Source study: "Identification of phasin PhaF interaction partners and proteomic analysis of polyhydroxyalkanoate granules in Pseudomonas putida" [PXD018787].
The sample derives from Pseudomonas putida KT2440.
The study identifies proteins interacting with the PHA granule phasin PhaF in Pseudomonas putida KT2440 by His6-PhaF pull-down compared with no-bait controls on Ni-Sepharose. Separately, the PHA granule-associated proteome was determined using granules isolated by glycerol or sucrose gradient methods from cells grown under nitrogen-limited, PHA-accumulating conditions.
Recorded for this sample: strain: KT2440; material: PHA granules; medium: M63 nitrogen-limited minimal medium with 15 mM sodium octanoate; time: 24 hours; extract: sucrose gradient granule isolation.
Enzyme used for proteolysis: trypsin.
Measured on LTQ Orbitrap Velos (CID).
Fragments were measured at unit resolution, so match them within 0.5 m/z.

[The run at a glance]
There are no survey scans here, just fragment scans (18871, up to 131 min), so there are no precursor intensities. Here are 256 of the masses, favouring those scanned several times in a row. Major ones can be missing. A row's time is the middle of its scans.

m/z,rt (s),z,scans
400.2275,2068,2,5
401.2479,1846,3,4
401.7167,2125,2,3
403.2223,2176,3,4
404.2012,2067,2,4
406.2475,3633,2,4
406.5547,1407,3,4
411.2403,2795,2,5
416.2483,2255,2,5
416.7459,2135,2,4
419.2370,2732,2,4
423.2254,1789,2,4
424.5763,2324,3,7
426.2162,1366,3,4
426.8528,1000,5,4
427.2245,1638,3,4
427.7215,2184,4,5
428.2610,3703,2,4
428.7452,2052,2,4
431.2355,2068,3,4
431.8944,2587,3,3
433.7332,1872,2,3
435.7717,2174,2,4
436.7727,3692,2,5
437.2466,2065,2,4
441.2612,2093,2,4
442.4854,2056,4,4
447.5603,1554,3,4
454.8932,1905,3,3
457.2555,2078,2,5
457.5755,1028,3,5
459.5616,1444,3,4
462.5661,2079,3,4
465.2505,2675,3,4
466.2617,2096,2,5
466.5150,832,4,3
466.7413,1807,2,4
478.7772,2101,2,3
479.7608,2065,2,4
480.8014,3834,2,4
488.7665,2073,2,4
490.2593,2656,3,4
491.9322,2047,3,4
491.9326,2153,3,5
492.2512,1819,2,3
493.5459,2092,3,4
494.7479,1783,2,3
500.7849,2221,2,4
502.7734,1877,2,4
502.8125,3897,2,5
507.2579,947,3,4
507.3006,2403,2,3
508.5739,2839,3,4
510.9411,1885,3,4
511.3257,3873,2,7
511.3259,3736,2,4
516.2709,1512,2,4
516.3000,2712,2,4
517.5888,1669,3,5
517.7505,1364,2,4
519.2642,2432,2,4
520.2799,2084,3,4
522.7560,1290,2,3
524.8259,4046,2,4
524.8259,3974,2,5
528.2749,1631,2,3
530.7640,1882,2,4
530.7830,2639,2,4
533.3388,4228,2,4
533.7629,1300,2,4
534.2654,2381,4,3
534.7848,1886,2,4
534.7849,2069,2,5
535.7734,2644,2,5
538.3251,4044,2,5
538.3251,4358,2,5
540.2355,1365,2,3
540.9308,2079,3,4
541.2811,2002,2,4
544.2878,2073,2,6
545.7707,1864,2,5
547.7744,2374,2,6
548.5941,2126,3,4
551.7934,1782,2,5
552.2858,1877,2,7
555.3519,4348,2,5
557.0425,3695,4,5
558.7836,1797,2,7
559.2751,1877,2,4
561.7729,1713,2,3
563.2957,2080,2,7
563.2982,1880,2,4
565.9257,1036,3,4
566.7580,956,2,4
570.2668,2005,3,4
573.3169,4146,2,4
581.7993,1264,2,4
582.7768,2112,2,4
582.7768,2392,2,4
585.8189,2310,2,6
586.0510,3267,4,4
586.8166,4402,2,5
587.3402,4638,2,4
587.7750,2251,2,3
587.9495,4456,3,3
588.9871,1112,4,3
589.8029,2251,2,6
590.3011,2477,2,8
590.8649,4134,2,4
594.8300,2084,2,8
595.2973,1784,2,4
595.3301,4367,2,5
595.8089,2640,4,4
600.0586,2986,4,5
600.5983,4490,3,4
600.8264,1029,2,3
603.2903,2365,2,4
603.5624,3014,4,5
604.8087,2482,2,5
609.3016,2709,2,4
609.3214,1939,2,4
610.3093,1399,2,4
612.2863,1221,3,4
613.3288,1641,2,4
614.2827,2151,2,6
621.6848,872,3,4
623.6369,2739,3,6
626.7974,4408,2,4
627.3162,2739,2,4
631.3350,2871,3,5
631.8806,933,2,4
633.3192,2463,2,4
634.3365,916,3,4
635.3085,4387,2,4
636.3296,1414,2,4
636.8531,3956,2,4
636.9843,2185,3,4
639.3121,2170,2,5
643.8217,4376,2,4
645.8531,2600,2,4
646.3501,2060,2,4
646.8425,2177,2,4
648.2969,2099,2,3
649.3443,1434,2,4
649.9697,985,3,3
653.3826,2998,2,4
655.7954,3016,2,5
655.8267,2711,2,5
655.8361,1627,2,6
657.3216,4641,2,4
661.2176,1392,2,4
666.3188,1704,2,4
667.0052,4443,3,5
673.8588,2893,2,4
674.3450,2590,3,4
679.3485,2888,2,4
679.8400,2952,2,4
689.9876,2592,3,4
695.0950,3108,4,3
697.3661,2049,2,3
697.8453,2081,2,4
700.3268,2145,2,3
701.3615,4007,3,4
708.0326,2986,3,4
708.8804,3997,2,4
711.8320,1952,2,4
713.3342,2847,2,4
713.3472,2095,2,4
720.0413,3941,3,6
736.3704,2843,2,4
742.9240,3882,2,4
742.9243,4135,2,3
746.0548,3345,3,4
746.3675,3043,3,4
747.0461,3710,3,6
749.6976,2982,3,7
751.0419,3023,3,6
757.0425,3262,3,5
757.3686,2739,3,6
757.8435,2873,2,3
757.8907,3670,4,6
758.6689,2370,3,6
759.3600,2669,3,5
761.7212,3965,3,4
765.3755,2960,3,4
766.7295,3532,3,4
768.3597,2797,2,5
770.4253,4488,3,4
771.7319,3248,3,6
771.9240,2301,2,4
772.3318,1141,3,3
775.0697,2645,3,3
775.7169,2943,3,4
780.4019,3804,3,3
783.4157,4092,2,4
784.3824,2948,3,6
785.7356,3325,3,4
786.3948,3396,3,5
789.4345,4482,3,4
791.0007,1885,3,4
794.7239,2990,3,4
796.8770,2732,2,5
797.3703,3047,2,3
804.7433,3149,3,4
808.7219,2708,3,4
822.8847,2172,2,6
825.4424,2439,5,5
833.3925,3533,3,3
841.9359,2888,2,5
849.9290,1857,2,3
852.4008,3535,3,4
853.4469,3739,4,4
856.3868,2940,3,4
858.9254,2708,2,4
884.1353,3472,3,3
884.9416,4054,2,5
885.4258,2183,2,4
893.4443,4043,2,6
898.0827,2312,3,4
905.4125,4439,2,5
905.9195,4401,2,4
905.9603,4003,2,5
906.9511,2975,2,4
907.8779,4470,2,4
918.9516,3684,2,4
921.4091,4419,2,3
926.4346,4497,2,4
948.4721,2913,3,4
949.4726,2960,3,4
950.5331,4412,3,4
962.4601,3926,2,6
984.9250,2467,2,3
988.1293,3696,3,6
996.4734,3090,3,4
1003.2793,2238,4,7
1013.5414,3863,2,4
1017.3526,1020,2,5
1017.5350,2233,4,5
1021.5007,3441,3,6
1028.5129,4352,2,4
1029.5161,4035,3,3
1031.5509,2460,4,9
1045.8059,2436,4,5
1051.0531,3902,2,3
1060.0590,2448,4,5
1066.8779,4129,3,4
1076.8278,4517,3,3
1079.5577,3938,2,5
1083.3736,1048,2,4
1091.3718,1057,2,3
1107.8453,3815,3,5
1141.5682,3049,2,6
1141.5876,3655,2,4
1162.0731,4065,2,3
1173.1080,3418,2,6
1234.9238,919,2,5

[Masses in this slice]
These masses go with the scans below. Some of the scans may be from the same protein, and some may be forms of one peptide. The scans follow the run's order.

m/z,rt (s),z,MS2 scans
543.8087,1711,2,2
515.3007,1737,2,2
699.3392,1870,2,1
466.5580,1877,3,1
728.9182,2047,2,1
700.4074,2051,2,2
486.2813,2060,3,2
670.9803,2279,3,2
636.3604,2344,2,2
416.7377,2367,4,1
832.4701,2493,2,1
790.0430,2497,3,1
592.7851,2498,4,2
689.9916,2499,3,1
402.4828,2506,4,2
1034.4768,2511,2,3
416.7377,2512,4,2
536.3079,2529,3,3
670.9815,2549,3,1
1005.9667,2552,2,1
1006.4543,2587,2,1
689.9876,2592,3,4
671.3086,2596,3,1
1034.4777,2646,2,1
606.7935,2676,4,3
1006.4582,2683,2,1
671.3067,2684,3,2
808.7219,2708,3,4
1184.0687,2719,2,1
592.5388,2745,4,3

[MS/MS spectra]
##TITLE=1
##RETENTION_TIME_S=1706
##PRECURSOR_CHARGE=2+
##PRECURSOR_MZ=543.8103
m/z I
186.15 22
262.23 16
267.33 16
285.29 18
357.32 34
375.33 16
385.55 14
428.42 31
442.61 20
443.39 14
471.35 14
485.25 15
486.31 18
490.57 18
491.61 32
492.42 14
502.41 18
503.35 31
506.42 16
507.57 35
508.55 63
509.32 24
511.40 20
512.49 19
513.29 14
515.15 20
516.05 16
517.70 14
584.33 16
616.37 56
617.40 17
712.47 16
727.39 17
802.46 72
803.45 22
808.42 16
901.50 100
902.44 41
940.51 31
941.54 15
Sequence: GKVE[Carbamidomethyl]IQLDK, probable
Fragment assignments:
- y7, 901.50
- y6, 802.46
- y5, 616.37
- y7 isotope, 902.44
- y4, 503.35
- b8, 940.51
- b2, 186.15
- y6 isotope, 803.45
- b3, 285.29
- y4-NH3, 486.31
- y5 isotope, 617.40
- b7-NH3, 808.42
- b3-H2O, 267.33
- b6, 712.47
- b5, 584.33
- y2, 262.23
- y3, 375.33
- b8 isotope, 941.54
- b4, 471.35

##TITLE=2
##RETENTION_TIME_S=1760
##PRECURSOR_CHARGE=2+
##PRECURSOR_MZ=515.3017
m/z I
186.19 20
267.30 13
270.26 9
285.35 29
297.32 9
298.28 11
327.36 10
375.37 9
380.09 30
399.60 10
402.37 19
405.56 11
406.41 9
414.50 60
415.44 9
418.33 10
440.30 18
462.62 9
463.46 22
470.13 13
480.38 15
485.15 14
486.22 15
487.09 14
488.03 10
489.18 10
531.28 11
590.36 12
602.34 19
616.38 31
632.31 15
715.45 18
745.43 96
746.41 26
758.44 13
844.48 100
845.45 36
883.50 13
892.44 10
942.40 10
Relative to scan 1, this peptide measures about 57.02 Da lighter. Shared peaks include that scan's b2, b3, y3 and y5. Shifted by that mass: that scan's b8 to 883.50, y6 to 745.43, y7 to 844.48.
Sequence: GKVEIQLDK, probable
Fragment assignments:
- y7, 844.48
- y6, 745.43
- y7 isotope, 845.45
- y5, 616.38
- b3, 285.35
- y6 isotope, 746.41
- b2, 186.19
- b8, 883.50
- y3, 375.37

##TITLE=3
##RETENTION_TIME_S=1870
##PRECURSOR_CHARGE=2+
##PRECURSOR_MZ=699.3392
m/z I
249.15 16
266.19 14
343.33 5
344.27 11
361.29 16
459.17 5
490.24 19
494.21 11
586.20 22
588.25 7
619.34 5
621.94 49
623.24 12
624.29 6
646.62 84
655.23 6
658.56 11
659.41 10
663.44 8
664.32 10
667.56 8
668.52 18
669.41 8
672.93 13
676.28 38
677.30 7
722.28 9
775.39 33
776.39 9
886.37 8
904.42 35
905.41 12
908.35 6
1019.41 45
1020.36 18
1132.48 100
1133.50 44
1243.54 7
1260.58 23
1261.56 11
Sequence: HQLDEVGEEVSR, probable
Fragment assignments:
- y10, 1132.48
- y11-H2O 2+, 621.94
- y9, 1019.41
- y10 isotope, 1133.50
- y6, 676.28
- y8, 904.42
- y7, 775.39
- y11, 1260.58
- y4, 490.24
- b2-NH3, 249.15
- y3, 361.29
- b2, 266.19
- y8 isotope, 905.41
- b5, 623.24
- y11 isotope, 1261.56
- b4, 494.21
- b6, 722.28
- y7 isotope, 776.39
- y8-H2O, 886.37
- y6 isotope, 677.30
- y11-NH3, 1243.54
- b8, 908.35
- b5 isotope, 624.29
- y3-H2O, 343.33
- y5, 619.34

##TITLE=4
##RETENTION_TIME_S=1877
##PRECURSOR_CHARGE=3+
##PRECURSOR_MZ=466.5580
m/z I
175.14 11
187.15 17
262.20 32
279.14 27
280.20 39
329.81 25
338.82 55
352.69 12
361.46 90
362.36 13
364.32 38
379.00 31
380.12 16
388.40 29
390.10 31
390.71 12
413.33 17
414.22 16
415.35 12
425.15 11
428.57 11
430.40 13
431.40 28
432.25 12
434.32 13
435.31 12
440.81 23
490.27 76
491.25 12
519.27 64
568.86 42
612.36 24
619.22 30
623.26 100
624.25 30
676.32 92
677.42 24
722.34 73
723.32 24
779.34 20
The same neutral mass as scan 3, in a different charge state and at about the same time. Recurring here: scan 3's b5, b6, y4, y5 and y6.
Sequence: HQLDEVGEEVSR, secure
Fragment assignments:
- b5, 623.26
- y6, 676.32
- b6 2+ or y3, 361.46
- y4, 490.27
- b6, 722.34
- b9 2+, 519.27
- y6 2+, 338.82
- b10 2+, 568.86
- y2, 262.20
- b7 2+, 390.10
- b5 isotope, 624.25
- y5, 619.22
- y7 2+, 388.40
- y6-H2O 2+, 329.81
- y6 isotope, 677.42
- b6 isotope, 723.32
- b11 2+, 612.36
- b7, 779.34
- b6-H2O 2+, 352.69
- y4 isotope, 491.25
- y1, 175.14

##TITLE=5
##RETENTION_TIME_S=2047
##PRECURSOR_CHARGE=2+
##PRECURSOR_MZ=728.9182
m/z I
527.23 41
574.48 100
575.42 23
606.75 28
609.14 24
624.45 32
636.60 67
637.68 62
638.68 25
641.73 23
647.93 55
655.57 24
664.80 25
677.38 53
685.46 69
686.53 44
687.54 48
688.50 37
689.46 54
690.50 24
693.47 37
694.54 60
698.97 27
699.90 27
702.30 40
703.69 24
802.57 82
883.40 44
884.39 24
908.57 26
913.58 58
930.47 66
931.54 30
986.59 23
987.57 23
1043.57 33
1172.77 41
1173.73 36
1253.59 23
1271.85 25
Sequence: GKVEIQLDKIE[Carbamidomethyl]K, outside chance; else GKVEIQLDK[Carbamidomethyl]IEK, outside chance; else GKVEIQLDKIEK[Carbamidomethyl], outside chance
Too few site-determining ions to place the modification firmly.
Fragment assignments, assuming the first:
- y4, 574.48
- y6, 802.57
- y10 2+, 636.60
- y7, 930.47
- y5, 689.46
- b8, 883.40
- y9, 1172.77
- b5, 527.23
- y9 isotope, 1173.73
- y8, 1043.57
- y7 isotope, 931.54
- y10, 1271.85
- b6, 655.57
- y5 isotope, 690.50
- b8 isotope, 884.39
- y4 isotope, 575.42

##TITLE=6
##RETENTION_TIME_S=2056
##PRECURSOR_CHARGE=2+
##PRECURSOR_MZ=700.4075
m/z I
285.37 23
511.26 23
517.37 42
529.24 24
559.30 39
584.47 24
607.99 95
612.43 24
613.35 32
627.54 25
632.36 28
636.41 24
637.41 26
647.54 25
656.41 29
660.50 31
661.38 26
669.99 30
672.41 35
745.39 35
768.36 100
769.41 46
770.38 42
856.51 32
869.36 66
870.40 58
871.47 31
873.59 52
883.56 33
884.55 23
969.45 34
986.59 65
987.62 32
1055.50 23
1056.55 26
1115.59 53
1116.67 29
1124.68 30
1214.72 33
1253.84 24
Against scan 1, the neutral mass is about 313.19 Da heavier. Recurring here: that scan's b3. Moved by the same mass: that scan's b8 to 1253.84 (b11 here), y6 to 1115.59 (y9 here), y7 to 1214.72 (y10 here).
Sequence: GKVEIQLDKIEK, secure
Fragment assignments:
- b7, 768.36
- y10 2+, 607.99
- y8, 986.59
- y9, 1115.59
- y7, 873.59
- b7 isotope, 769.41
- y4, 517.37
- y6, 745.39
- b8, 883.56
- y10, 1214.72
- y8 isotope, 987.62
- b10, 1124.68
- y9 isotope, 1116.67
- y5, 632.36
- b6-H2O, 637.41
- b11 2+, 627.54
- b11, 1253.84
- b3, 285.37
- b8 isotope, 884.55

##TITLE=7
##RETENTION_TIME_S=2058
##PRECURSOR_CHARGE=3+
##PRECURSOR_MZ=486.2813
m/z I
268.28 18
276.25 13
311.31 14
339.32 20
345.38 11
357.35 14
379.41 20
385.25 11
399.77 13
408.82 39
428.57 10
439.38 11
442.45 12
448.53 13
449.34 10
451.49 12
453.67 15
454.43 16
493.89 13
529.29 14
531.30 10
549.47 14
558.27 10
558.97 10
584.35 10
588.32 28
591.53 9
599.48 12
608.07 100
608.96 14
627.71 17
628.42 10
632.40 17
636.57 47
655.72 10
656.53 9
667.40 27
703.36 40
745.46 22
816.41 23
Sequence: [Carbamidomethyl]-GKVEIQLDKIEK, uncertain; else GK[Carbamidomethyl]VEIQLDKIEK, outside chance; else GKVE[Carbamidomethyl]IQLDKIEK, outside chance
Too few site-determining ions to place the modification firmly.
Fragment assignments, assuming the first:
- y10 2+, 608.07
- y6, 745.46
- y5, 632.40
- y2, 276.25
- y8 2+, 493.89
- y9 2+, 558.27
- b5, 584.35
- b10 2+, 591.53

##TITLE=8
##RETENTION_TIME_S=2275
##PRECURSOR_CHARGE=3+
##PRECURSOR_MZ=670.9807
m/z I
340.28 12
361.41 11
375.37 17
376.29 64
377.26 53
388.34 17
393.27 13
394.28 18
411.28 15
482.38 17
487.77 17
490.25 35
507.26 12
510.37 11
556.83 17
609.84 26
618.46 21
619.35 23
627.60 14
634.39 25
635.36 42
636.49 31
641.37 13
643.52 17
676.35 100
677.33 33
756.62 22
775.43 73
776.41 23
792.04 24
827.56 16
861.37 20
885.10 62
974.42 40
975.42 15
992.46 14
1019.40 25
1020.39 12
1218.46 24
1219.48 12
Against scan 3, the neutral mass is about 613.26 Da heavier. Shared peaks include that scan's y4, y5, y6, y7 and y9.
Sequence: ELDAANHQLDEVGEEVSR, secure
Fragment assignments:
- y6, 676.35
- y7, 775.43
- b7 2+, 376.29
- y16 2+, 885.10
- y4, 490.25
- y6 isotope, 677.33
- b11-H2O 2+, 609.84
- y9, 1019.40
- y14 2+, 792.04
- y7 isotope, 776.41
- y5, 619.35
- y13 2+, 756.62
- b8-H2O, 861.37
- b9-H2O 2+, 487.77
- y7 2+, 388.34
- y15 2+, 827.56
- b4-H2O, 411.28
- b9, 992.46
- y9 isotope, 1020.39
- y9 2+, 510.37

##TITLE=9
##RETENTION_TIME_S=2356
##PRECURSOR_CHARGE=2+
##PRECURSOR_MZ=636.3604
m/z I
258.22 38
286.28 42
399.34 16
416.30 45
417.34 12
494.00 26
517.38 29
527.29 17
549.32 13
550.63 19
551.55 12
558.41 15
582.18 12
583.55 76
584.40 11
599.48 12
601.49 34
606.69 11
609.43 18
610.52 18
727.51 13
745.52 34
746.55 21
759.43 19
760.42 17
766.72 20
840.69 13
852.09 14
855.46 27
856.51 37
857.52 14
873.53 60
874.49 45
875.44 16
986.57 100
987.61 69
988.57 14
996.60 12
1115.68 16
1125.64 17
Relative to scan 6, this peptide measures about 128.09 Da lighter. Shared peaks include that scan's y4, y6, y7, y8 and y9. Shifted by that mass: that scan's b10 to 996.60 (b8 here), b11 to 1125.64 (b9 here).
Sequence: [Carbamidomethyl]-VEIQLDKIEK, favoured
Fragment assignments:
- y8, 986.57
- y8 isotope, 987.61
- y7, 873.53
- b2, 286.28
- a2, 258.22
- y7-NH3, 856.51
- y6, 745.52
- y4, 517.38
- y7-H2O or a7, 855.46
- y8 2+, 494.00
- y6 isotope, 746.55
- b9, 1125.64
- b4, 527.29
- b3, 399.34
- y9, 1115.68
- y9 2+, 558.41
- y7-NH3 isotope, 857.52
- y6-H2O, 727.51
- b8, 996.60

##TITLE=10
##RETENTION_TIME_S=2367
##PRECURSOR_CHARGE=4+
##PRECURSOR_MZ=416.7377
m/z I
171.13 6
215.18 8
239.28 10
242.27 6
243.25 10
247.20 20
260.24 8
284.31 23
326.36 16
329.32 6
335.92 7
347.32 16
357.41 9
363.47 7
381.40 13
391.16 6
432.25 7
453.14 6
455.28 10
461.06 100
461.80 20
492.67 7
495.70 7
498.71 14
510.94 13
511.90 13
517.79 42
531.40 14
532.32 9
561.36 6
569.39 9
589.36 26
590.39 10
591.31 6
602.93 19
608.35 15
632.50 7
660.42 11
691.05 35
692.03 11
Sequence: LGIPSKH[Carbamidomethyl]DVEALSIK, outside chance; else LGIPSKHD[Carbamidomethyl]VEALSIK, outside chance; else LGIPSK[Carbamidomethyl]HDVEALSIK, outside chance
Too few site-determining ions to place the modification firmly.
Fragment assignments, assuming the first:
- y12 3+, 461.06
- y14 3+, 517.79
- y12 2+, 691.05
- b3, 284.31
- b11 2+, 602.93
- y3, 347.32
- y13 3+, 498.71
- y5, 531.40
- b4, 381.40
- y6, 660.42
- y2-NH3, 243.25
- y2, 260.24
- b2, 171.13
- y3-H2O, 329.32
- y2-H2O, 242.27

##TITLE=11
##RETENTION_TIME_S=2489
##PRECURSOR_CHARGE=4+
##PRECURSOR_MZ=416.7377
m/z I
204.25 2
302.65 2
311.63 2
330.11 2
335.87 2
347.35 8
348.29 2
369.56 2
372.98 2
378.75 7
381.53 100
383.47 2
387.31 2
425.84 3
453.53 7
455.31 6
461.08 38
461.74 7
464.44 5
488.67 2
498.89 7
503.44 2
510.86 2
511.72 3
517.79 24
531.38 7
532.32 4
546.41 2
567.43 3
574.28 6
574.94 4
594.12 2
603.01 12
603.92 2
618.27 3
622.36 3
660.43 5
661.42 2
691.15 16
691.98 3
Sequence: LGIPSKH[Carbamidomethyl]DVEALSIK, outside chance; else LGIPSKHD[Carbamidomethyl]VEALSIK, outside chance; else LGIPSK[Carbamidomethyl]HDVEALSIK, outside chance; else [Carbamidomethyl]-LGIPSKHDVEALSIK, outside chance
Too few site-determining ions to place the modification firmly.
Fragment assignments, assuming the first:
- b4, 381.53
- y12 3+, 461.08
- y14 3+, 517.79
- y12 2+, 691.15
- b11 2+, 603.01
- y3, 347.35
- b8 2+, 453.53
- y5, 531.38
- y6, 660.43
- b10 2+, 567.43
- y6 isotope, 661.42

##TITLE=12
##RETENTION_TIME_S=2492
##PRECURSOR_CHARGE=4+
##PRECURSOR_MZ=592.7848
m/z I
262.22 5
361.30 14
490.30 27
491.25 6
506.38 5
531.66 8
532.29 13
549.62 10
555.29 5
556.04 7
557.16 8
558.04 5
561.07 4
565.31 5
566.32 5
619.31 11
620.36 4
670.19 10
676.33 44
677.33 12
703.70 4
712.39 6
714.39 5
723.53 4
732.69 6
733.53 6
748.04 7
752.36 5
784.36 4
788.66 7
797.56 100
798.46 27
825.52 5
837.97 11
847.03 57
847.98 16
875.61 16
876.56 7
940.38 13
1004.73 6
Relative to scan 8, this peptide measures about 357.19 Da heavier. Shared peaks include scan 8's y4, y5 and y6.
Sequence: IDKELDAAN[Deamidated]HQLDEVGEEVSR, favoured; else IDKELDAANHQ[Deamidated]LDEVGEEVSR, outside chance
Too few site-determining ions to place the modification firmly.
Fragment assignments, assuming the first:
- b14 2+, 797.56
- b15 2+, 847.03
- y6, 676.33
- y4, 490.30
- b16 2+, 875.61
- y3, 361.30
- b17 2+, 940.38
- b14 3+, 532.29
- y6 isotope, 677.33
- y5, 619.31
- b15-H2O 2+, 837.97
- b18 3+, 670.19
- y4 isotope, 491.25
- b18 2+, 1004.73
- y2, 262.22
- b6, 714.39
- y5 isotope, 620.36

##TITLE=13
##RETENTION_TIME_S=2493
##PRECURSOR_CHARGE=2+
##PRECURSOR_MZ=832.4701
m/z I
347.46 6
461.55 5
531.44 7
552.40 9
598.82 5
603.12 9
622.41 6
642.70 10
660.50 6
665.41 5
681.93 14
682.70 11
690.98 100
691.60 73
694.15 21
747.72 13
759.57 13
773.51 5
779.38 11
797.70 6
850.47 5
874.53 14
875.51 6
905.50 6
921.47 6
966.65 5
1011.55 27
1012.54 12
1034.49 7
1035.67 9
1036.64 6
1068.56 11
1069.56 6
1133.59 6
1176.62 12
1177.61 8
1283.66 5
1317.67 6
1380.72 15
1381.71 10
Sequence: LGIPSK[Carbamidomethyl]HDVEALSIK, uncertain; else LGIPSKH[Carbamidomethyl]DVEALSIK, outside chance
Too few site-determining ions to place the modification firmly.
Fragment assignments, assuming the first:
- y12 2+, 690.98
- y9, 1011.55
- y12, 1380.72
- y8, 874.53
- y12-H2O 2+, 681.93
- y7, 759.57
- y13 2+, 747.72
- y9 isotope, 1012.54
- a11, 1176.62
- y11 2+, 642.70
- y12 isotope, 1381.71
- b11 2+, 603.12
- y5, 531.44
- b10, 1133.59
- y8 isotope, 875.51
- b12, 1317.67
- y6, 660.50
- b8, 905.50
- y10 2+, 598.82
- y11, 1283.66
- b7-NH3, 773.51

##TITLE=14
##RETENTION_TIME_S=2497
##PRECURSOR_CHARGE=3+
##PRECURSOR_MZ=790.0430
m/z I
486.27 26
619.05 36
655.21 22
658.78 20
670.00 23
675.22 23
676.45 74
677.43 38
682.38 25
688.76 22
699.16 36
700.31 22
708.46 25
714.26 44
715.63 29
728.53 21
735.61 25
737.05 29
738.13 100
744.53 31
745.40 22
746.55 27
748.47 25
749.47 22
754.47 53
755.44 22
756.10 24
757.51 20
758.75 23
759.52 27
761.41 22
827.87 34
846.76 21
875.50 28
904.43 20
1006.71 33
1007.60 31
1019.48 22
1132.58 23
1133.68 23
Against scan 8, this peptide measures about 357.19 Da heavier. Shared peaks include that scan's y6, y9 and y15 2+. Shifted by that mass: scan 8's y7 to 1132.58 (y10 here).
Sequence: IDKELDAAN[Deamidated]HQLDEVGEEVSR, favoured; else IDKELDAANHQ[Deamidated]LDEVGEEVSR, outside chance
Too few site-determining ions to place the modification firmly.
Fragment assignments, assuming the first:
- y6, 676.45
- b6 or y19 3+, 714.26
- y6 isotope, 677.43
- b11 2+, 619.05
- y12 2+, 699.16
- y15 2+, 827.87
- y18 2+, 1006.71
- b16 2+, 875.50
- b4, 486.27
- y10, 1132.58
- b12 2+, 675.22
- y9, 1019.48
- y8, 904.43

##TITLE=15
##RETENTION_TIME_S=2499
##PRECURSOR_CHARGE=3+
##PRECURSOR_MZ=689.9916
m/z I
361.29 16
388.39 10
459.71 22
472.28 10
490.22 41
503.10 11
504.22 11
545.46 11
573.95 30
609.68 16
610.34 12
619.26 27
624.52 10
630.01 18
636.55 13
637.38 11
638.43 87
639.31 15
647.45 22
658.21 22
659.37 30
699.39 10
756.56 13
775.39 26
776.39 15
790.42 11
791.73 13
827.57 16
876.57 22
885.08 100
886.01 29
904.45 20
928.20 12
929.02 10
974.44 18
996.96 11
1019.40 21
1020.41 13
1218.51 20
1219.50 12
Sequence: [Carbamidomethyl]-ELDAANHQLDEVGEEVSR, outside chance; else E[Carbamidomethyl]LDAANHQLDEVGEEVSR, outside chance
Too few site-determining ions to place the modification firmly.
Fragment assignments, assuming the first:
- y16 2+, 885.08
- b11-H2O 2+, 638.43
- y4, 490.22
- y6-NH3, 659.37
- b10-H2O 2+, 573.95
- y5, 619.26
- y7, 775.39
- b11 2+, 647.45
- y9, 1019.40
- y8, 904.45
- y15 2+, 827.57
- y3, 361.29
- y7 isotope, 776.39
- y13 2+, 756.56
- y14 2+, 791.73
- y9 isotope, 1020.41
- y4-H2O, 472.28
- y12 2+, 699.39
- y7 2+, 388.39

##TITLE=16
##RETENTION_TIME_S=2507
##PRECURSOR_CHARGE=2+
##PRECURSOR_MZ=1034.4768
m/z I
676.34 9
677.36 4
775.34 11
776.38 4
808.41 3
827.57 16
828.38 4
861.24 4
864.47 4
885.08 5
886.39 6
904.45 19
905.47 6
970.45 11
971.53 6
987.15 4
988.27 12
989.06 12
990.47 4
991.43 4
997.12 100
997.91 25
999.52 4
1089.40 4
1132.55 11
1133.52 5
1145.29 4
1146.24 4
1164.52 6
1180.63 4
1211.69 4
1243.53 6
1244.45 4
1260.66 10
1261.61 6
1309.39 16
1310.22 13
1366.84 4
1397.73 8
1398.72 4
Sequence: [Carbamidomethyl]-ELDAANHQLDEVGEEVSR, outside chance; else E[Carbamidomethyl]LDAANHQLDEVGEEVSR, outside chance
Too few site-determining ions to place the modification firmly.
Fragment assignments, assuming the first:
- y8, 904.45
- y15 2+, 827.57
- y10, 1132.55
- y7, 775.34
- y11, 1260.66
- y6, 676.34
- y12, 1397.73
- y11 isotope, 1261.61
- y8 isotope, 905.47
- y8-H2O, 886.39
- y11-NH3, 1243.53
- b10, 1164.52
- y10 isotope, 1133.52
- y16 2+, 885.08
- y7 isotope, 776.38
- y11-NH3 isotope, 1244.45
- y6 isotope, 677.36
- y12 isotope, 1398.72
- b7, 808.41

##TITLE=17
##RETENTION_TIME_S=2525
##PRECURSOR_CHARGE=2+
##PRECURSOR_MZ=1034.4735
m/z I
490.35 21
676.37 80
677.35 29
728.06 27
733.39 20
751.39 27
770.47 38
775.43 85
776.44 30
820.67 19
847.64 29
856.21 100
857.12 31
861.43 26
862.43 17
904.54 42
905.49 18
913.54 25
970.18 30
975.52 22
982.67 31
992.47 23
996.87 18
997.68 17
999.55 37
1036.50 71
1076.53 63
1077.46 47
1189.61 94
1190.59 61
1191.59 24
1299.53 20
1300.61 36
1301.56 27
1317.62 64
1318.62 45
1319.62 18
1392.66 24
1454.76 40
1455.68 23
Relative to scan 8, the neutral mass is about 57.01 Da heavier. The peaks in common include that scan's b9, y4, y6 and y7. Moved by the same mass, divided by the ion's charge: scan 8's y9 to 1076.53, y14 2+ to 820.67, y15 2+ to 856.21, y16 2+ to 913.54.
Sequence: ELDAANHQLD[Carbamidomethyl]EVGEEVSR, favoured
Fragment assignments:
- y15 2+, 856.21
- y10, 1189.61
- y7, 775.43
- y6, 676.37
- y11, 1317.62
- y9, 1076.53
- y10 isotope, 1190.59
- y9 isotope, 1077.46
- y11 isotope, 1318.62
- y8, 904.54
- y12, 1454.76
- y17 2+, 970.18
- y7 isotope, 776.44
- y6 isotope, 677.35
- y12 2+, 728.06
- b7, 751.39
- b8-H2O, 861.43
- y16 2+, 913.54
- b12, 1392.66
- b9, 992.47
- y12 isotope, 1455.68
- b9-NH3, 975.52
- y4, 490.35
- b7-H2O, 733.39
- y14 2+, 820.67
- y8 isotope, 905.49

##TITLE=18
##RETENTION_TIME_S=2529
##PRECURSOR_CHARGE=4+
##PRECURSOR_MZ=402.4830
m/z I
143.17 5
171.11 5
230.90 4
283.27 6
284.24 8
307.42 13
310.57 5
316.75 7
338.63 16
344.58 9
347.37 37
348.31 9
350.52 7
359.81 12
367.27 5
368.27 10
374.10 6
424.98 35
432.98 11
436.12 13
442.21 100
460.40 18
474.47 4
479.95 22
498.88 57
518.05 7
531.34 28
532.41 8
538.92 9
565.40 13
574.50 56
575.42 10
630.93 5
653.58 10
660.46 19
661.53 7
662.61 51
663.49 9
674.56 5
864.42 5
Sequence: LGIPSKHDVEALSIK, secure
Fragment assignments:
- y12 3+, 442.21
- y14 3+, 498.88
- b11 2+, 574.50
- y12 2+, 662.61
- y3, 347.37
- b8 2+, 424.98
- y5, 531.34
- y13 3+, 479.95
- y6, 660.46
- y4, 460.40
- b11-H2O 2+, 565.40
- b10 3+, 359.81
- y12-H2O 2+, 653.58
- b10 2+, 538.92
- y5 isotope, 532.41
- b3, 284.24
- y6 isotope, 661.53
- b2, 171.11
- a2, 143.17
- b13 2+, 674.56
- b7 2+, 367.27
- b12 2+, 630.93
- y4 2+, 230.90
- b9 2+, 474.47

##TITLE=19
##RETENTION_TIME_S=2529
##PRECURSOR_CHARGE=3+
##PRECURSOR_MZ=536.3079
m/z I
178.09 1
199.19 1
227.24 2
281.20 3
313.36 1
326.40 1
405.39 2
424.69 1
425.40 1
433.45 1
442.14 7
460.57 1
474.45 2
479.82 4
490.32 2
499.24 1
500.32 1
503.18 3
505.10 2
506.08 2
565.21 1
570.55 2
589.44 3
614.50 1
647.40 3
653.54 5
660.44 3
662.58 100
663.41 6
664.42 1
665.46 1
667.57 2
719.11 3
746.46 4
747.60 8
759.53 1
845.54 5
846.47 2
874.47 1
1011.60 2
Same neutral mass as scan 18, in a different charge state and at about the same time. The peaks in common include that scan's y6, y12 2+ and y13 3+.
Sequence: LGIPSKHDVEALSIK, secure
Fragment assignments:
- y12 2+, 662.58
- y14 2+, 747.60
- y12-H2O 2+, 653.54
- y13 3+, 479.82
- y6, 660.44
- y13 2+, 719.11
- y9, 1011.60

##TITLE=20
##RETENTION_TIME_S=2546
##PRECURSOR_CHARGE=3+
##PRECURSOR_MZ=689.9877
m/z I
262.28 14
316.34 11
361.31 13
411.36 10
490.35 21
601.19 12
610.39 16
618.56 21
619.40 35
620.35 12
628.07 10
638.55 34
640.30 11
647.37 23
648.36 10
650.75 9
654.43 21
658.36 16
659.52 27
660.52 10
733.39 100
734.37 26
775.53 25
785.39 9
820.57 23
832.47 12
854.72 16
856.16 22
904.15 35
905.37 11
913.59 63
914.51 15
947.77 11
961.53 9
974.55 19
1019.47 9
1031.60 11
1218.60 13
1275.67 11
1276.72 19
Sequence: ELDAANHQLDEVGE[Carbamidomethyl]EVSR, uncertain; else ELDAANH[Carbamidomethyl]QLDEVGEEVSR, outside chance; else ELDAANHQLDE[Carbamidomethyl]VGEEVSR, outside chance
Too few site-determining ions to place the modification firmly.
Fragment assignments, assuming the first:
- y6, 733.39
- y16 2+, 913.59
- b16 2+, 904.15
- y11 2+ or b12-H2O 2+, 659.52
- y6 isotope, 734.37
- y14 2+, 820.57
- y17 3+, 647.37
- y15 2+, 856.16
- y4, 490.35
- b9-H2O, 974.55
- b15 2+, 854.72
- y5-H2O, 658.36
- y2, 262.28
- b11-H2O, 1218.60
- y3, 361.31
- y7, 832.47
- b17 2+, 947.77
- b4-H2O, 411.36
- y8, 961.53

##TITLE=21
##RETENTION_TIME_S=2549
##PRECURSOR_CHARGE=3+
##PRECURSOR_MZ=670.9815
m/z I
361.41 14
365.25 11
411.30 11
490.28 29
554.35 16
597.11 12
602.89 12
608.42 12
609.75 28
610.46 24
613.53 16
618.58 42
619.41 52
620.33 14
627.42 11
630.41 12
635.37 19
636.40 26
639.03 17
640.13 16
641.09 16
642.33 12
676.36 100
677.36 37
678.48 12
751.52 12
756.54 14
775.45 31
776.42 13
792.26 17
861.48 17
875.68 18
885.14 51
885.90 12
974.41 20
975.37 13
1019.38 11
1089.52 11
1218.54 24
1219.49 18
The same precursor as scan 8, but 5 min later. Recurring here: scan 8's y4, y5, y6, y7, y9, y13 2+, y14 2+ and y16 2+.
Sequence: ELDAANHQLDEVGEEVSR, secure
Fragment assignments:
- y6, 676.36
- y5, 619.41
- y16 2+, 885.14
- b11 2+, 618.58
- y6 isotope, 677.36
- y7, 775.45
- y4, 490.28
- b16 2+, 875.68
- y14 2+, 792.26
- b8-H2O, 861.48
- b10 2+, 554.35
- y5 isotope, 620.33
- y3, 361.41
- y13 2+, 756.54
- y7 isotope, 776.42
- b7, 751.52
- b10-H2O, 1089.52
- y9, 1019.38
- b4-H2O, 411.30

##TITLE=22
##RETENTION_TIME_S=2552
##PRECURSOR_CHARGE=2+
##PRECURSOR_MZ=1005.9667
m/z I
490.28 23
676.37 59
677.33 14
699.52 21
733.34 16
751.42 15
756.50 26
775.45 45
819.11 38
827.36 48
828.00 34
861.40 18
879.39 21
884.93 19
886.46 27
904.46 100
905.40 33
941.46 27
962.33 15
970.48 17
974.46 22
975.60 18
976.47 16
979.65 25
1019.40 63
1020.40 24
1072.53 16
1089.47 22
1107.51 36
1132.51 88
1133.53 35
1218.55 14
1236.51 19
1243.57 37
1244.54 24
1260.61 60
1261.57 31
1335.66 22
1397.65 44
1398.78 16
Same neutral mass as scan 8, in a different charge state, but 5 min later. The peaks in common include that scan's y4, y6, y7, y9, y13 2+, y15 2+ and y16 2+.
Sequence: ELDAANHQLDEVGEEVSR, secure
Fragment assignments:
- y8, 904.46
- y10, 1132.51
- y9, 1019.40
- y11, 1260.61
- y6, 676.37
- y15 2+, 827.36
- y7, 775.45
- y12, 1397.65
- y11-NH3, 1243.57
- b10, 1107.51
- y10 isotope, 1133.53
- y8 isotope, 905.40
- y11 isotope, 1261.57
- y8-H2O, 886.46
- y17 2+, 941.46
- y13 2+, 756.50
- y9 isotope, 1020.40
- y11-NH3 isotope, 1244.54
- y4, 490.28
- b10-H2O, 1089.47
- b9-H2O, 974.46
- b12, 1335.66
- b8, 879.39
- y12 2+, 699.52
- b11, 1236.51
- y16 2+, 884.93
- b8-H2O, 861.40
- y12 isotope, 1398.78
- b7-H2O, 733.34
- b7, 751.42
- y6 isotope, 677.33
- b11-H2O, 1218.55

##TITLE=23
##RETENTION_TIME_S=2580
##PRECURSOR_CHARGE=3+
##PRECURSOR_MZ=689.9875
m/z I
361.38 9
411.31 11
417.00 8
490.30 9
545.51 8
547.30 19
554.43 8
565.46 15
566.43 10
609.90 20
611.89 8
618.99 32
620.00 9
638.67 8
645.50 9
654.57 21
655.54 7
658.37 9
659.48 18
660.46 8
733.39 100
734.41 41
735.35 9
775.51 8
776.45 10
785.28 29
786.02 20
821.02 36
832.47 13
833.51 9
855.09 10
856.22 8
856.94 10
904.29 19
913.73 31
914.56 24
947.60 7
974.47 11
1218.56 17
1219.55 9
Sequence: ELDAANHQLDEVGEE[Carbamidomethyl]VSR, uncertain; else ELDAANHQLDEVGE[Carbamidomethyl]EVSR, outside chance
Too few site-determining ions to place the modification firmly.
Fragment assignments, assuming the first:
- y6, 733.39
- y6 isotope, 734.41
- b11 2+, 618.99
- y16 2+, 913.73
- y13 2+, 785.28
- b16 2+, 904.29
- y4, 547.30
- y11 2+ or b12-H2O 2+, 659.48
- b11-H2O, 1218.56
- y7, 832.47
- b9-H2O, 974.47
- b4-H2O, 411.31
- y3, 361.38
- y5-H2O, 658.37
- b11-H2O isotope, 1219.55
- y7 isotope, 833.51
- y7 2+, 417.00
- b10 2+, 554.43
- b10-H2O 2+, 545.51
- b17 2+, 947.60

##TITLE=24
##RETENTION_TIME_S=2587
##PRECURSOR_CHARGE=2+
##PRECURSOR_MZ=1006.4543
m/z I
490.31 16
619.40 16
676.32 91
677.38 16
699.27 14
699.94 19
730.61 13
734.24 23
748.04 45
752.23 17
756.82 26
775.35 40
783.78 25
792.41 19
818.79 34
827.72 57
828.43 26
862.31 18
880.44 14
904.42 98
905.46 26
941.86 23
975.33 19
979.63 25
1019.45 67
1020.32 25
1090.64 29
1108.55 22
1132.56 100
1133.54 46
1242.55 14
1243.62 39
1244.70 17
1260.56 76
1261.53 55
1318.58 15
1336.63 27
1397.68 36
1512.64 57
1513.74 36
Against scan 21, the neutral mass is about 0.97 Da heavier. Recurring here: scan 21's y4, y6, y7, y9, y13 2+ and y14 2+.
Sequence: ELDAAN[Deamidated]HQLDEVGEEVSR, secure
Fragment assignments:
- y10, 1132.56
- y8, 904.42
- y6, 676.32
- y11, 1260.56
- y9, 1019.45
- y13, 1512.64
- y15 2+, 827.72
- y11 isotope, 1261.53
- y10 isotope, 1133.54
- y7, 775.35
- y11-NH3, 1243.62
- y13 isotope, 1513.74
- y12, 1397.68
- b12, 1336.63
- y13 2+, 756.82
- y8 isotope, 905.46
- y9 isotope, 1020.32
- b7-H2O, 734.24
- y17 2+, 941.86
- b10, 1108.55
- y14 2+, 792.41
- b8-H2O, 862.31
- b7, 752.23
- y11-NH3 isotope, 1244.70
- y5 or b11 2+, 619.40
- y6 isotope, 677.38
- y4, 490.31
- b12-H2O, 1318.58
- b8, 880.44
- y11-H2O, 1242.55
- y12 2+, 699.27

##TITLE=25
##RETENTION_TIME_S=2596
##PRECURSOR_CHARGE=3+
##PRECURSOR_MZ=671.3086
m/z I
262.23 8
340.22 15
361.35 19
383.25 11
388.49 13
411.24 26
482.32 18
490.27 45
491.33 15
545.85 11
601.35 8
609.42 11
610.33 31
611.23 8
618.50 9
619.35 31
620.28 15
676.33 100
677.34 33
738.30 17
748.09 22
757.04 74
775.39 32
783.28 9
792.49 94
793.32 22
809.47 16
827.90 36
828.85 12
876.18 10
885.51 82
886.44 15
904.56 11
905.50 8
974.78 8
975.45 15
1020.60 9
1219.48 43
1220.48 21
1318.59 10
The same neutral mass as scan 24, at another charge and at about the same time. The peaks in common include that scan's y4, y6, y7, y8, y13 2+, y14 2+ and y15 2+.
Sequence: ELDAAN[Deamidated]HQLDEVGEEVSR, favoured; else ELDAANHQ[Deamidated]LDEVGEEVSR, outside chance
Too few site-determining ions to place the modification firmly.
Fragment assignments, assuming the first:
- y6, 676.33
- y14 2+, 792.49
- y16 2+, 885.51
- y13 2+, 757.04
- y4, 490.27
- b11-H2O, 1219.48
- y15 2+, 827.90
- y6 isotope, 677.34
- y7, 775.39
- y5, 619.35
- b11-H2O 2+, 610.33
- b4-H2O, 411.24
- y13-H2O 2+, 748.09
- b11-H2O isotope, 1220.48
- y3, 361.35
- b5-H2O, 482.32
- b9-H2O, 975.45
- y4 isotope, 491.33
- y5 isotope, 620.28
- b3-H2O, 340.22
- y7 2+, 388.49
- y8, 904.56
- b10-H2O 2+, 545.85
- b12-H2O, 1318.59
- b16 2+, 876.18
- y2, 262.23
- y5-H2O, 601.35
- y8 isotope, 905.50

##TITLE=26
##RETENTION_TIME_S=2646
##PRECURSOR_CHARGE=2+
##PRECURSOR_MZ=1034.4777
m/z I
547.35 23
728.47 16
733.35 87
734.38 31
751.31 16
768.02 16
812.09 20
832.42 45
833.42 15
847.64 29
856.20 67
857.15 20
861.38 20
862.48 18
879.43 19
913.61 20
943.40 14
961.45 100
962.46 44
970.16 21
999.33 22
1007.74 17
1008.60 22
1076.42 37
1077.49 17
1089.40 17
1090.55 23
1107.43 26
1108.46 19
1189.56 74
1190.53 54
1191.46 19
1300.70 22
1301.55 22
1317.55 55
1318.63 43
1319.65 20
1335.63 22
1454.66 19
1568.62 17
Relative to scan 21, this peptide measures about 57.02 Da heavier. Recurring here: scan 21's b7. Shifted by that mass, divided by the ion's charge: scan 21's y4 to 547.35, y6 to 733.35, y7 to 832.42, y9 to 1076.42, y16 2+ to 913.61.
Sequence: ELDAANHQLDEVGEE[Carbamidomethyl]VSR, uncertain; else ELDAANHQLDEVGE[Carbamidomethyl]EVSR, outside chance
Too few site-determining ions to place the modification firmly.
Fragment assignments, assuming the first:
- y8, 961.45
- y6, 733.35
- y10, 1189.56
- y15 2+, 856.20
- y11, 1317.55
- y10 isotope, 1190.53
- y7, 832.42
- y8 isotope, 962.46
- y11 isotope, 1318.63
- y9, 1076.42
- y6 isotope, 734.38
- b10, 1107.43
- b10-NH3, 1090.55
- y4, 547.35
- b12, 1335.63
- y17 2+, 970.16
- y16 2+, 913.61
- b8-H2O, 861.38
- b10 isotope, 1108.46
- y12, 1454.66
- b8, 879.43
- b10-H2O, 1089.40
- y13, 1568.62
- y9 isotope, 1077.49
- b7, 751.31
- y7 isotope, 833.42
- y8-H2O, 943.40

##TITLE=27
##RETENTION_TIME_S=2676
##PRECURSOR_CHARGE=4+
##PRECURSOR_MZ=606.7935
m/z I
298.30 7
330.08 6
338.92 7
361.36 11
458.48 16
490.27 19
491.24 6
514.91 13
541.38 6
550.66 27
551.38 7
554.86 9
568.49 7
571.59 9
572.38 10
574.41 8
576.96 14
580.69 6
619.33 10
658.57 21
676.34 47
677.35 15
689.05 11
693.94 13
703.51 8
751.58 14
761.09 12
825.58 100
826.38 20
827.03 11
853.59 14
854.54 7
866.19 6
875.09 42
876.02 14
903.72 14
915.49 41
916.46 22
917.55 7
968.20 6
Sequence: [Carbamidomethyl]-IDKELDAANHQLDEVGEEVSR, outside chance; else IDKELD[Carbamidomethyl]AANHQLDEVGEEVSR, outside chance; else ID[Carbamidomethyl]KELDAANHQLDEVGEEVSR, outside chance; else IDKELDAANH[Carbamidomethyl]QLDEVGEEVSR, outside chance
Too few site-determining ions to place the modification firmly.
Fragment assignments, assuming the first:
- b14 2+, 825.58
- y6, 676.34
- b15 2+, 875.09
- y4, 490.27
- y6 isotope, 677.35
- b16 2+, 903.72
- b13 2+, 761.09
- y3, 361.36
- b18 3+, 689.05
- y5, 619.33
- b12 2+, 703.51
- y6 2+, 338.92
- b15-H2O 2+, 866.19
- b17 2+, 968.20
- y4 isotope, 491.24

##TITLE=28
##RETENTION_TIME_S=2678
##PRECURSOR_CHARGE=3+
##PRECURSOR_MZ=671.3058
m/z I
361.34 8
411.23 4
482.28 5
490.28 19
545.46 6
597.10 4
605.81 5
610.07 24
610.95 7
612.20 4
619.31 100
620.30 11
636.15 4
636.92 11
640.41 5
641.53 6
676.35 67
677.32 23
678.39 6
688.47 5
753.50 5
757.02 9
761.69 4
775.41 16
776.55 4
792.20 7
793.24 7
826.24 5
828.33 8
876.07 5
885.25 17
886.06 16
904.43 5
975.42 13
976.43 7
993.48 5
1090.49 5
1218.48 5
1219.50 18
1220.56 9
The same neutral mass as scan 24, in a different charge state, but 2 min later. Recurring here: scan 24's y4, y6, y7, y8 and y13 2+.
Sequence: ELDAAN[Deamidated]HQLDEVGEEVSR, favoured; else ELDAANHQ[Deamidated]LDEVGEEVSR, outside chance
Too few site-determining ions to place the modification firmly.
Fragment assignments, assuming the first:
- y5, 619.31
- y6, 676.35
- y6 isotope, 677.32
- y4, 490.28
- b11-H2O, 1219.50
- y16 2+, 885.25
- y7, 775.41
- b9-H2O, 975.42
- y5 isotope, 620.30
- b11-H2O isotope, 1220.56
- y13 2+, 757.02
- y3, 361.34
- b16 2+, 876.07
- b5-H2O, 482.28
- y8, 904.43
- b10-H2O, 1090.49
- b9, 993.48
- b13-H2O 2+, 688.47
- y7 isotope, 776.55
- b4-H2O, 411.23

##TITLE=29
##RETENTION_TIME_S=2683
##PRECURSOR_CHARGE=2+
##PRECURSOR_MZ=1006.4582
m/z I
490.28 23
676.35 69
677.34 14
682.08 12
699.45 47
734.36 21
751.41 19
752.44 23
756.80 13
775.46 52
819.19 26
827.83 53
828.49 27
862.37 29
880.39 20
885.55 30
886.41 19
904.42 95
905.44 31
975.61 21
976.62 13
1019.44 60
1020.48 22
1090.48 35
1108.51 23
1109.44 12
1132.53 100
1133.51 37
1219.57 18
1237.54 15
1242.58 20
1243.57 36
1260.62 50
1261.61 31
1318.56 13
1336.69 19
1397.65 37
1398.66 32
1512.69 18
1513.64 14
Same precursor as scan 24, but 2 min later. Recurring here: that scan's y9, y10, y11, y12, y12 2+, y13, y13 2+ and y15 2+.
Sequence: ELDAAN[Deamidated]HQLDEVGEEVSR, probable
Fragment assignments:
- y10, 1132.53
- y8, 904.42
- y6, 676.35
- y9, 1019.44
- y15 2+, 827.83
- y7, 775.46
- y11, 1260.62
- y12 2+, 699.45
- y10 isotope, 1133.51
- y12, 1397.65
- y11-NH3, 1243.57
- b10-H2O, 1090.48
- y12 isotope, 1398.66
- y11 isotope, 1261.61
- y8 isotope, 905.44
- y16 2+, 885.55
- b8-H2O, 862.37
- b10, 1108.51
- y4, 490.28
- b7, 752.44
- y9 isotope, 1020.48
- b7-H2O, 734.36
- b8, 880.39
- y11-H2O, 1242.58
- b12, 1336.69
- b11-H2O, 1219.57
- y13, 1512.69
- b11, 1237.54
- y13 isotope, 1513.64
- y6 isotope, 677.34
- b12-H2O, 1318.56
- y13 2+, 756.80
- b10 isotope, 1109.44

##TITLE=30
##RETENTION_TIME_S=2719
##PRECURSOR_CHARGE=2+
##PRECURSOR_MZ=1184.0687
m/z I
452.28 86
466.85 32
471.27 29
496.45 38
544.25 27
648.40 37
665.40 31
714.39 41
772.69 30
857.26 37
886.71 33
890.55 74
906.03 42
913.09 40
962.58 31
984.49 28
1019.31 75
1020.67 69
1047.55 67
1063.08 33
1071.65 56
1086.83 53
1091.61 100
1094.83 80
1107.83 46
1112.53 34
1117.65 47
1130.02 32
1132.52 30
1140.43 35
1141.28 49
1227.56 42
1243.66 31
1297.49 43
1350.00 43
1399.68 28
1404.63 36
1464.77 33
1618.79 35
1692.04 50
Compared with scan 22, this peptide measures about 356.20 Da heavier. Shared peaks include scan 22's y10. Shifted by that mass: scan 22's b7 to 1107.83 (b10 here), b12 to 1692.04 (b15 here).
Sequence: IDKELDAANHQLDEVGEEVSR, probable
Fragment assignments:
- b15, 1692.04
- b10, 1107.83
- b6, 714.39
- y10, 1132.52

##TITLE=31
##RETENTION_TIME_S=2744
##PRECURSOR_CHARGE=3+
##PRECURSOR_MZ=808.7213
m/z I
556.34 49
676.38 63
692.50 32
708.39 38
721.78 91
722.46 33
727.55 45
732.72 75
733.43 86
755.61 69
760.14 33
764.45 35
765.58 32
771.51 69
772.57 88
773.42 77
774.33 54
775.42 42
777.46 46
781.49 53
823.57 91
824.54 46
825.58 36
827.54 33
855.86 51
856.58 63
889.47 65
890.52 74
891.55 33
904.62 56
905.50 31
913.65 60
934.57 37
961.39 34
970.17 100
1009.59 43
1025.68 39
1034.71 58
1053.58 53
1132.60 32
Sequence: IDKELDAANH[Carbamidomethyl]QLDEVGEEVSR, outside chance; else IDKELD[Carbamidomethyl]AANHQLDEVGEEVSR, outside chance; else [Carbamidomethyl]-IDKELDAANHQLDEVGEEVSR, outside chance; else IDKELDAANHQLDE[Carbamidomethyl]VGEEVSR, outside chance
Too few site-determining ions to place the modification firmly.
Fragment assignments, assuming the first:
- y17 2+, 970.17
- y6, 676.38
- y16 2+, 913.65
- y18 2+, 1034.71
- y8, 904.62
- y15 2+, 855.86
- y10, 1132.60
- y8 isotope, 905.50

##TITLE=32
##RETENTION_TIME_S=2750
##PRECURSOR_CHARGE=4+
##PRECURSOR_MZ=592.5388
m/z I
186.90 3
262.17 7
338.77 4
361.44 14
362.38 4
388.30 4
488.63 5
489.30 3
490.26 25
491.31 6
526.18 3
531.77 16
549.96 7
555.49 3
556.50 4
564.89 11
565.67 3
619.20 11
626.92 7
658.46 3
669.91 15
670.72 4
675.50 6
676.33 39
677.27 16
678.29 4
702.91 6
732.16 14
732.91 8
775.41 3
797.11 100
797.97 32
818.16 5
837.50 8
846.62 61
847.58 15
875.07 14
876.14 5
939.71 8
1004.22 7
Compared with scan 21, this peptide measures about 356.20 Da heavier. Shared peaks include scan 21's y4, y5, y6 and y7. Shifted by that mass, divided by the ion's charge: that scan's b11 2+ to 797.11 (b14 2+ here).
Sequence: IDKELDAANHQLDEVGEEVSR, probable
Fragment assignments:
- b14 2+, 797.11
- b15 2+, 846.62
- y6, 676.33
- y4, 490.26
- y6 isotope, 677.27
- b14 3+, 531.77
- b18 3+, 669.91
- b13 2+ or b20 3+, 732.16
- b16 2+, 875.07
- y5, 619.20
- b15 3+, 564.89
- b17 2+, 939.71
- b15-H2O 2+, 837.50
- b18 2+, 1004.22
- y2, 262.17
- y4 isotope, 491.31
- y6 2+, 338.77
- y7 2+, 388.30
- y7, 775.41

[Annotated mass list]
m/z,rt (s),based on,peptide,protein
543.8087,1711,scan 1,GKVE[Carbamidomethyl]IQLDK,Poly granule-associated protein (Q88D20)
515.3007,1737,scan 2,GKVEIQLDK,Poly granule-associated protein (Q88D20)
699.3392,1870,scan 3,HQLDEVGEEVSR,Poly granule-associated protein (Q88D20)
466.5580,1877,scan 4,HQLDEVGEEVSR,Poly granule-associated protein (Q88D20)
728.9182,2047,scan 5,GKVEIQLDKIE[Carbamidomethyl]K (only a guess),"Poly granule-associated protein (Q88D20), if the peptide is right"
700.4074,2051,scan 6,GKVEIQLDKIEK,Poly granule-associated protein (Q88D20)
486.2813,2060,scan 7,[Carbamidomethyl]-GKVEIQLDKIEK (only a guess),"Poly granule-associated protein (Q88D20), if the peptide is right"
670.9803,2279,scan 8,ELDAANHQLDEVGEEVSR,Poly granule-associated protein (Q88D20)
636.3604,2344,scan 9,[Carbamidomethyl]-VEIQLDKIEK (uncertain),"Poly granule-associated protein (Q88D20), if the peptide is right"
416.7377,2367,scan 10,LGIPSKH[Carbamidomethyl]DVEALSIK (only a guess),"Poly granule-associated protein (Q88D20), if the peptide is right"
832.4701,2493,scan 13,LGIPSK[Carbamidomethyl]HDVEALSIK (only a guess),"Poly granule-associated protein (Q88D20), if the peptide is right"
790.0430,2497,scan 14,IDKELDAAN[Deamidated]HQLDEVGEEVSR (site uncertain),Poly granule-associated protein (Q88D20)
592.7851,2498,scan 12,IDKELDAAN[Deamidated]HQLDEVGEEVSR (site uncertain),Poly granule-associated protein (Q88D20)
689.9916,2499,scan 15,[Carbamidomethyl]-ELDAANHQLDEVGEEVSR (only a guess),"Poly granule-associated protein (Q88D20), if the peptide is right"
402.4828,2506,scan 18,LGIPSKHDVEALSIK,Poly granule-associated protein (Q88D20)
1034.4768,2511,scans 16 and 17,ELDAANHQLD[Carbamidomethyl]EVGEEVSR (uncertain),"Poly granule-associated protein (Q88D20), if the peptide is right"
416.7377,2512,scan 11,LGIPSKH[Carbamidomethyl]DVEALSIK (only a guess),"Poly granule-associated protein (Q88D20), if the peptide is right"
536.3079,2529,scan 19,LGIPSKHDVEALSIK,Poly granule-associated protein (Q88D20)
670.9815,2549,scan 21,ELDAANHQLDEVGEEVSR,Poly granule-associated protein (Q88D20)
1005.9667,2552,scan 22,ELDAANHQLDEVGEEVSR,Poly granule-associated protein (Q88D20)
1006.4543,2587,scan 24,ELDAAN[Deamidated]HQLDEVGEEVSR,Poly granule-associated protein (Q88D20)
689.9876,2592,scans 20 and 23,ELDAANHQLDEVGEE[Carbamidomethyl]VSR (only a guess),"Poly granule-associated protein (Q88D20), if the peptide is right"
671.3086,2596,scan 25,ELDAAN[Deamidated]HQLDEVGEEVSR (site uncertain),Poly granule-associated protein (Q88D20)
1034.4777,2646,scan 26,ELDAANHQLDEVGEE[Carbamidomethyl]VSR (uncertain),"Poly granule-associated protein (Q88D20), if the peptide is right"
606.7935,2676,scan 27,[Carbamidomethyl]-IDKELDAANHQLDEVGEEVSR (only a guess),"Poly granule-associated protein (Q88D20), if the peptide is right"
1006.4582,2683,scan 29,ELDAAN[Deamidated]HQLDEVGEEVSR,Poly granule-associated protein (Q88D20)
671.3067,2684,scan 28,ELDAAN[Deamidated]HQLDEVGEEVSR (site uncertain),Poly granule-associated protein (Q88D20)
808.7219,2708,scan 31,IDKELDAANH[Carbamidomethyl]QLDEVGEEVSR (only a guess),"Poly granule-associated protein (Q88D20), if the peptide is right"
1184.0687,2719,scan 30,IDKELDAANHQLDEVGEEVSR,Poly granule-associated protein (Q88D20)
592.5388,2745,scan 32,IDKELDAANHQLDEVGEEVSR,Poly granule-associated protein (Q88D20)

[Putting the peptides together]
- Scans 1, 2, 3, 4, 6, 8, 12, 14, 18, 19, 21, 22, 24, 25, 28, 29, 30 and 32: 6 peptides of Poly granule-associated protein (PP_5008, Q88D20). These scans cover residues 63-83, 86-97 and 110-124 of its 139 residues. Scans 5, 7, 9, 10, 11, 13, 15, 16, 17, 20, 23, 26, 27 and 31 may belong here too.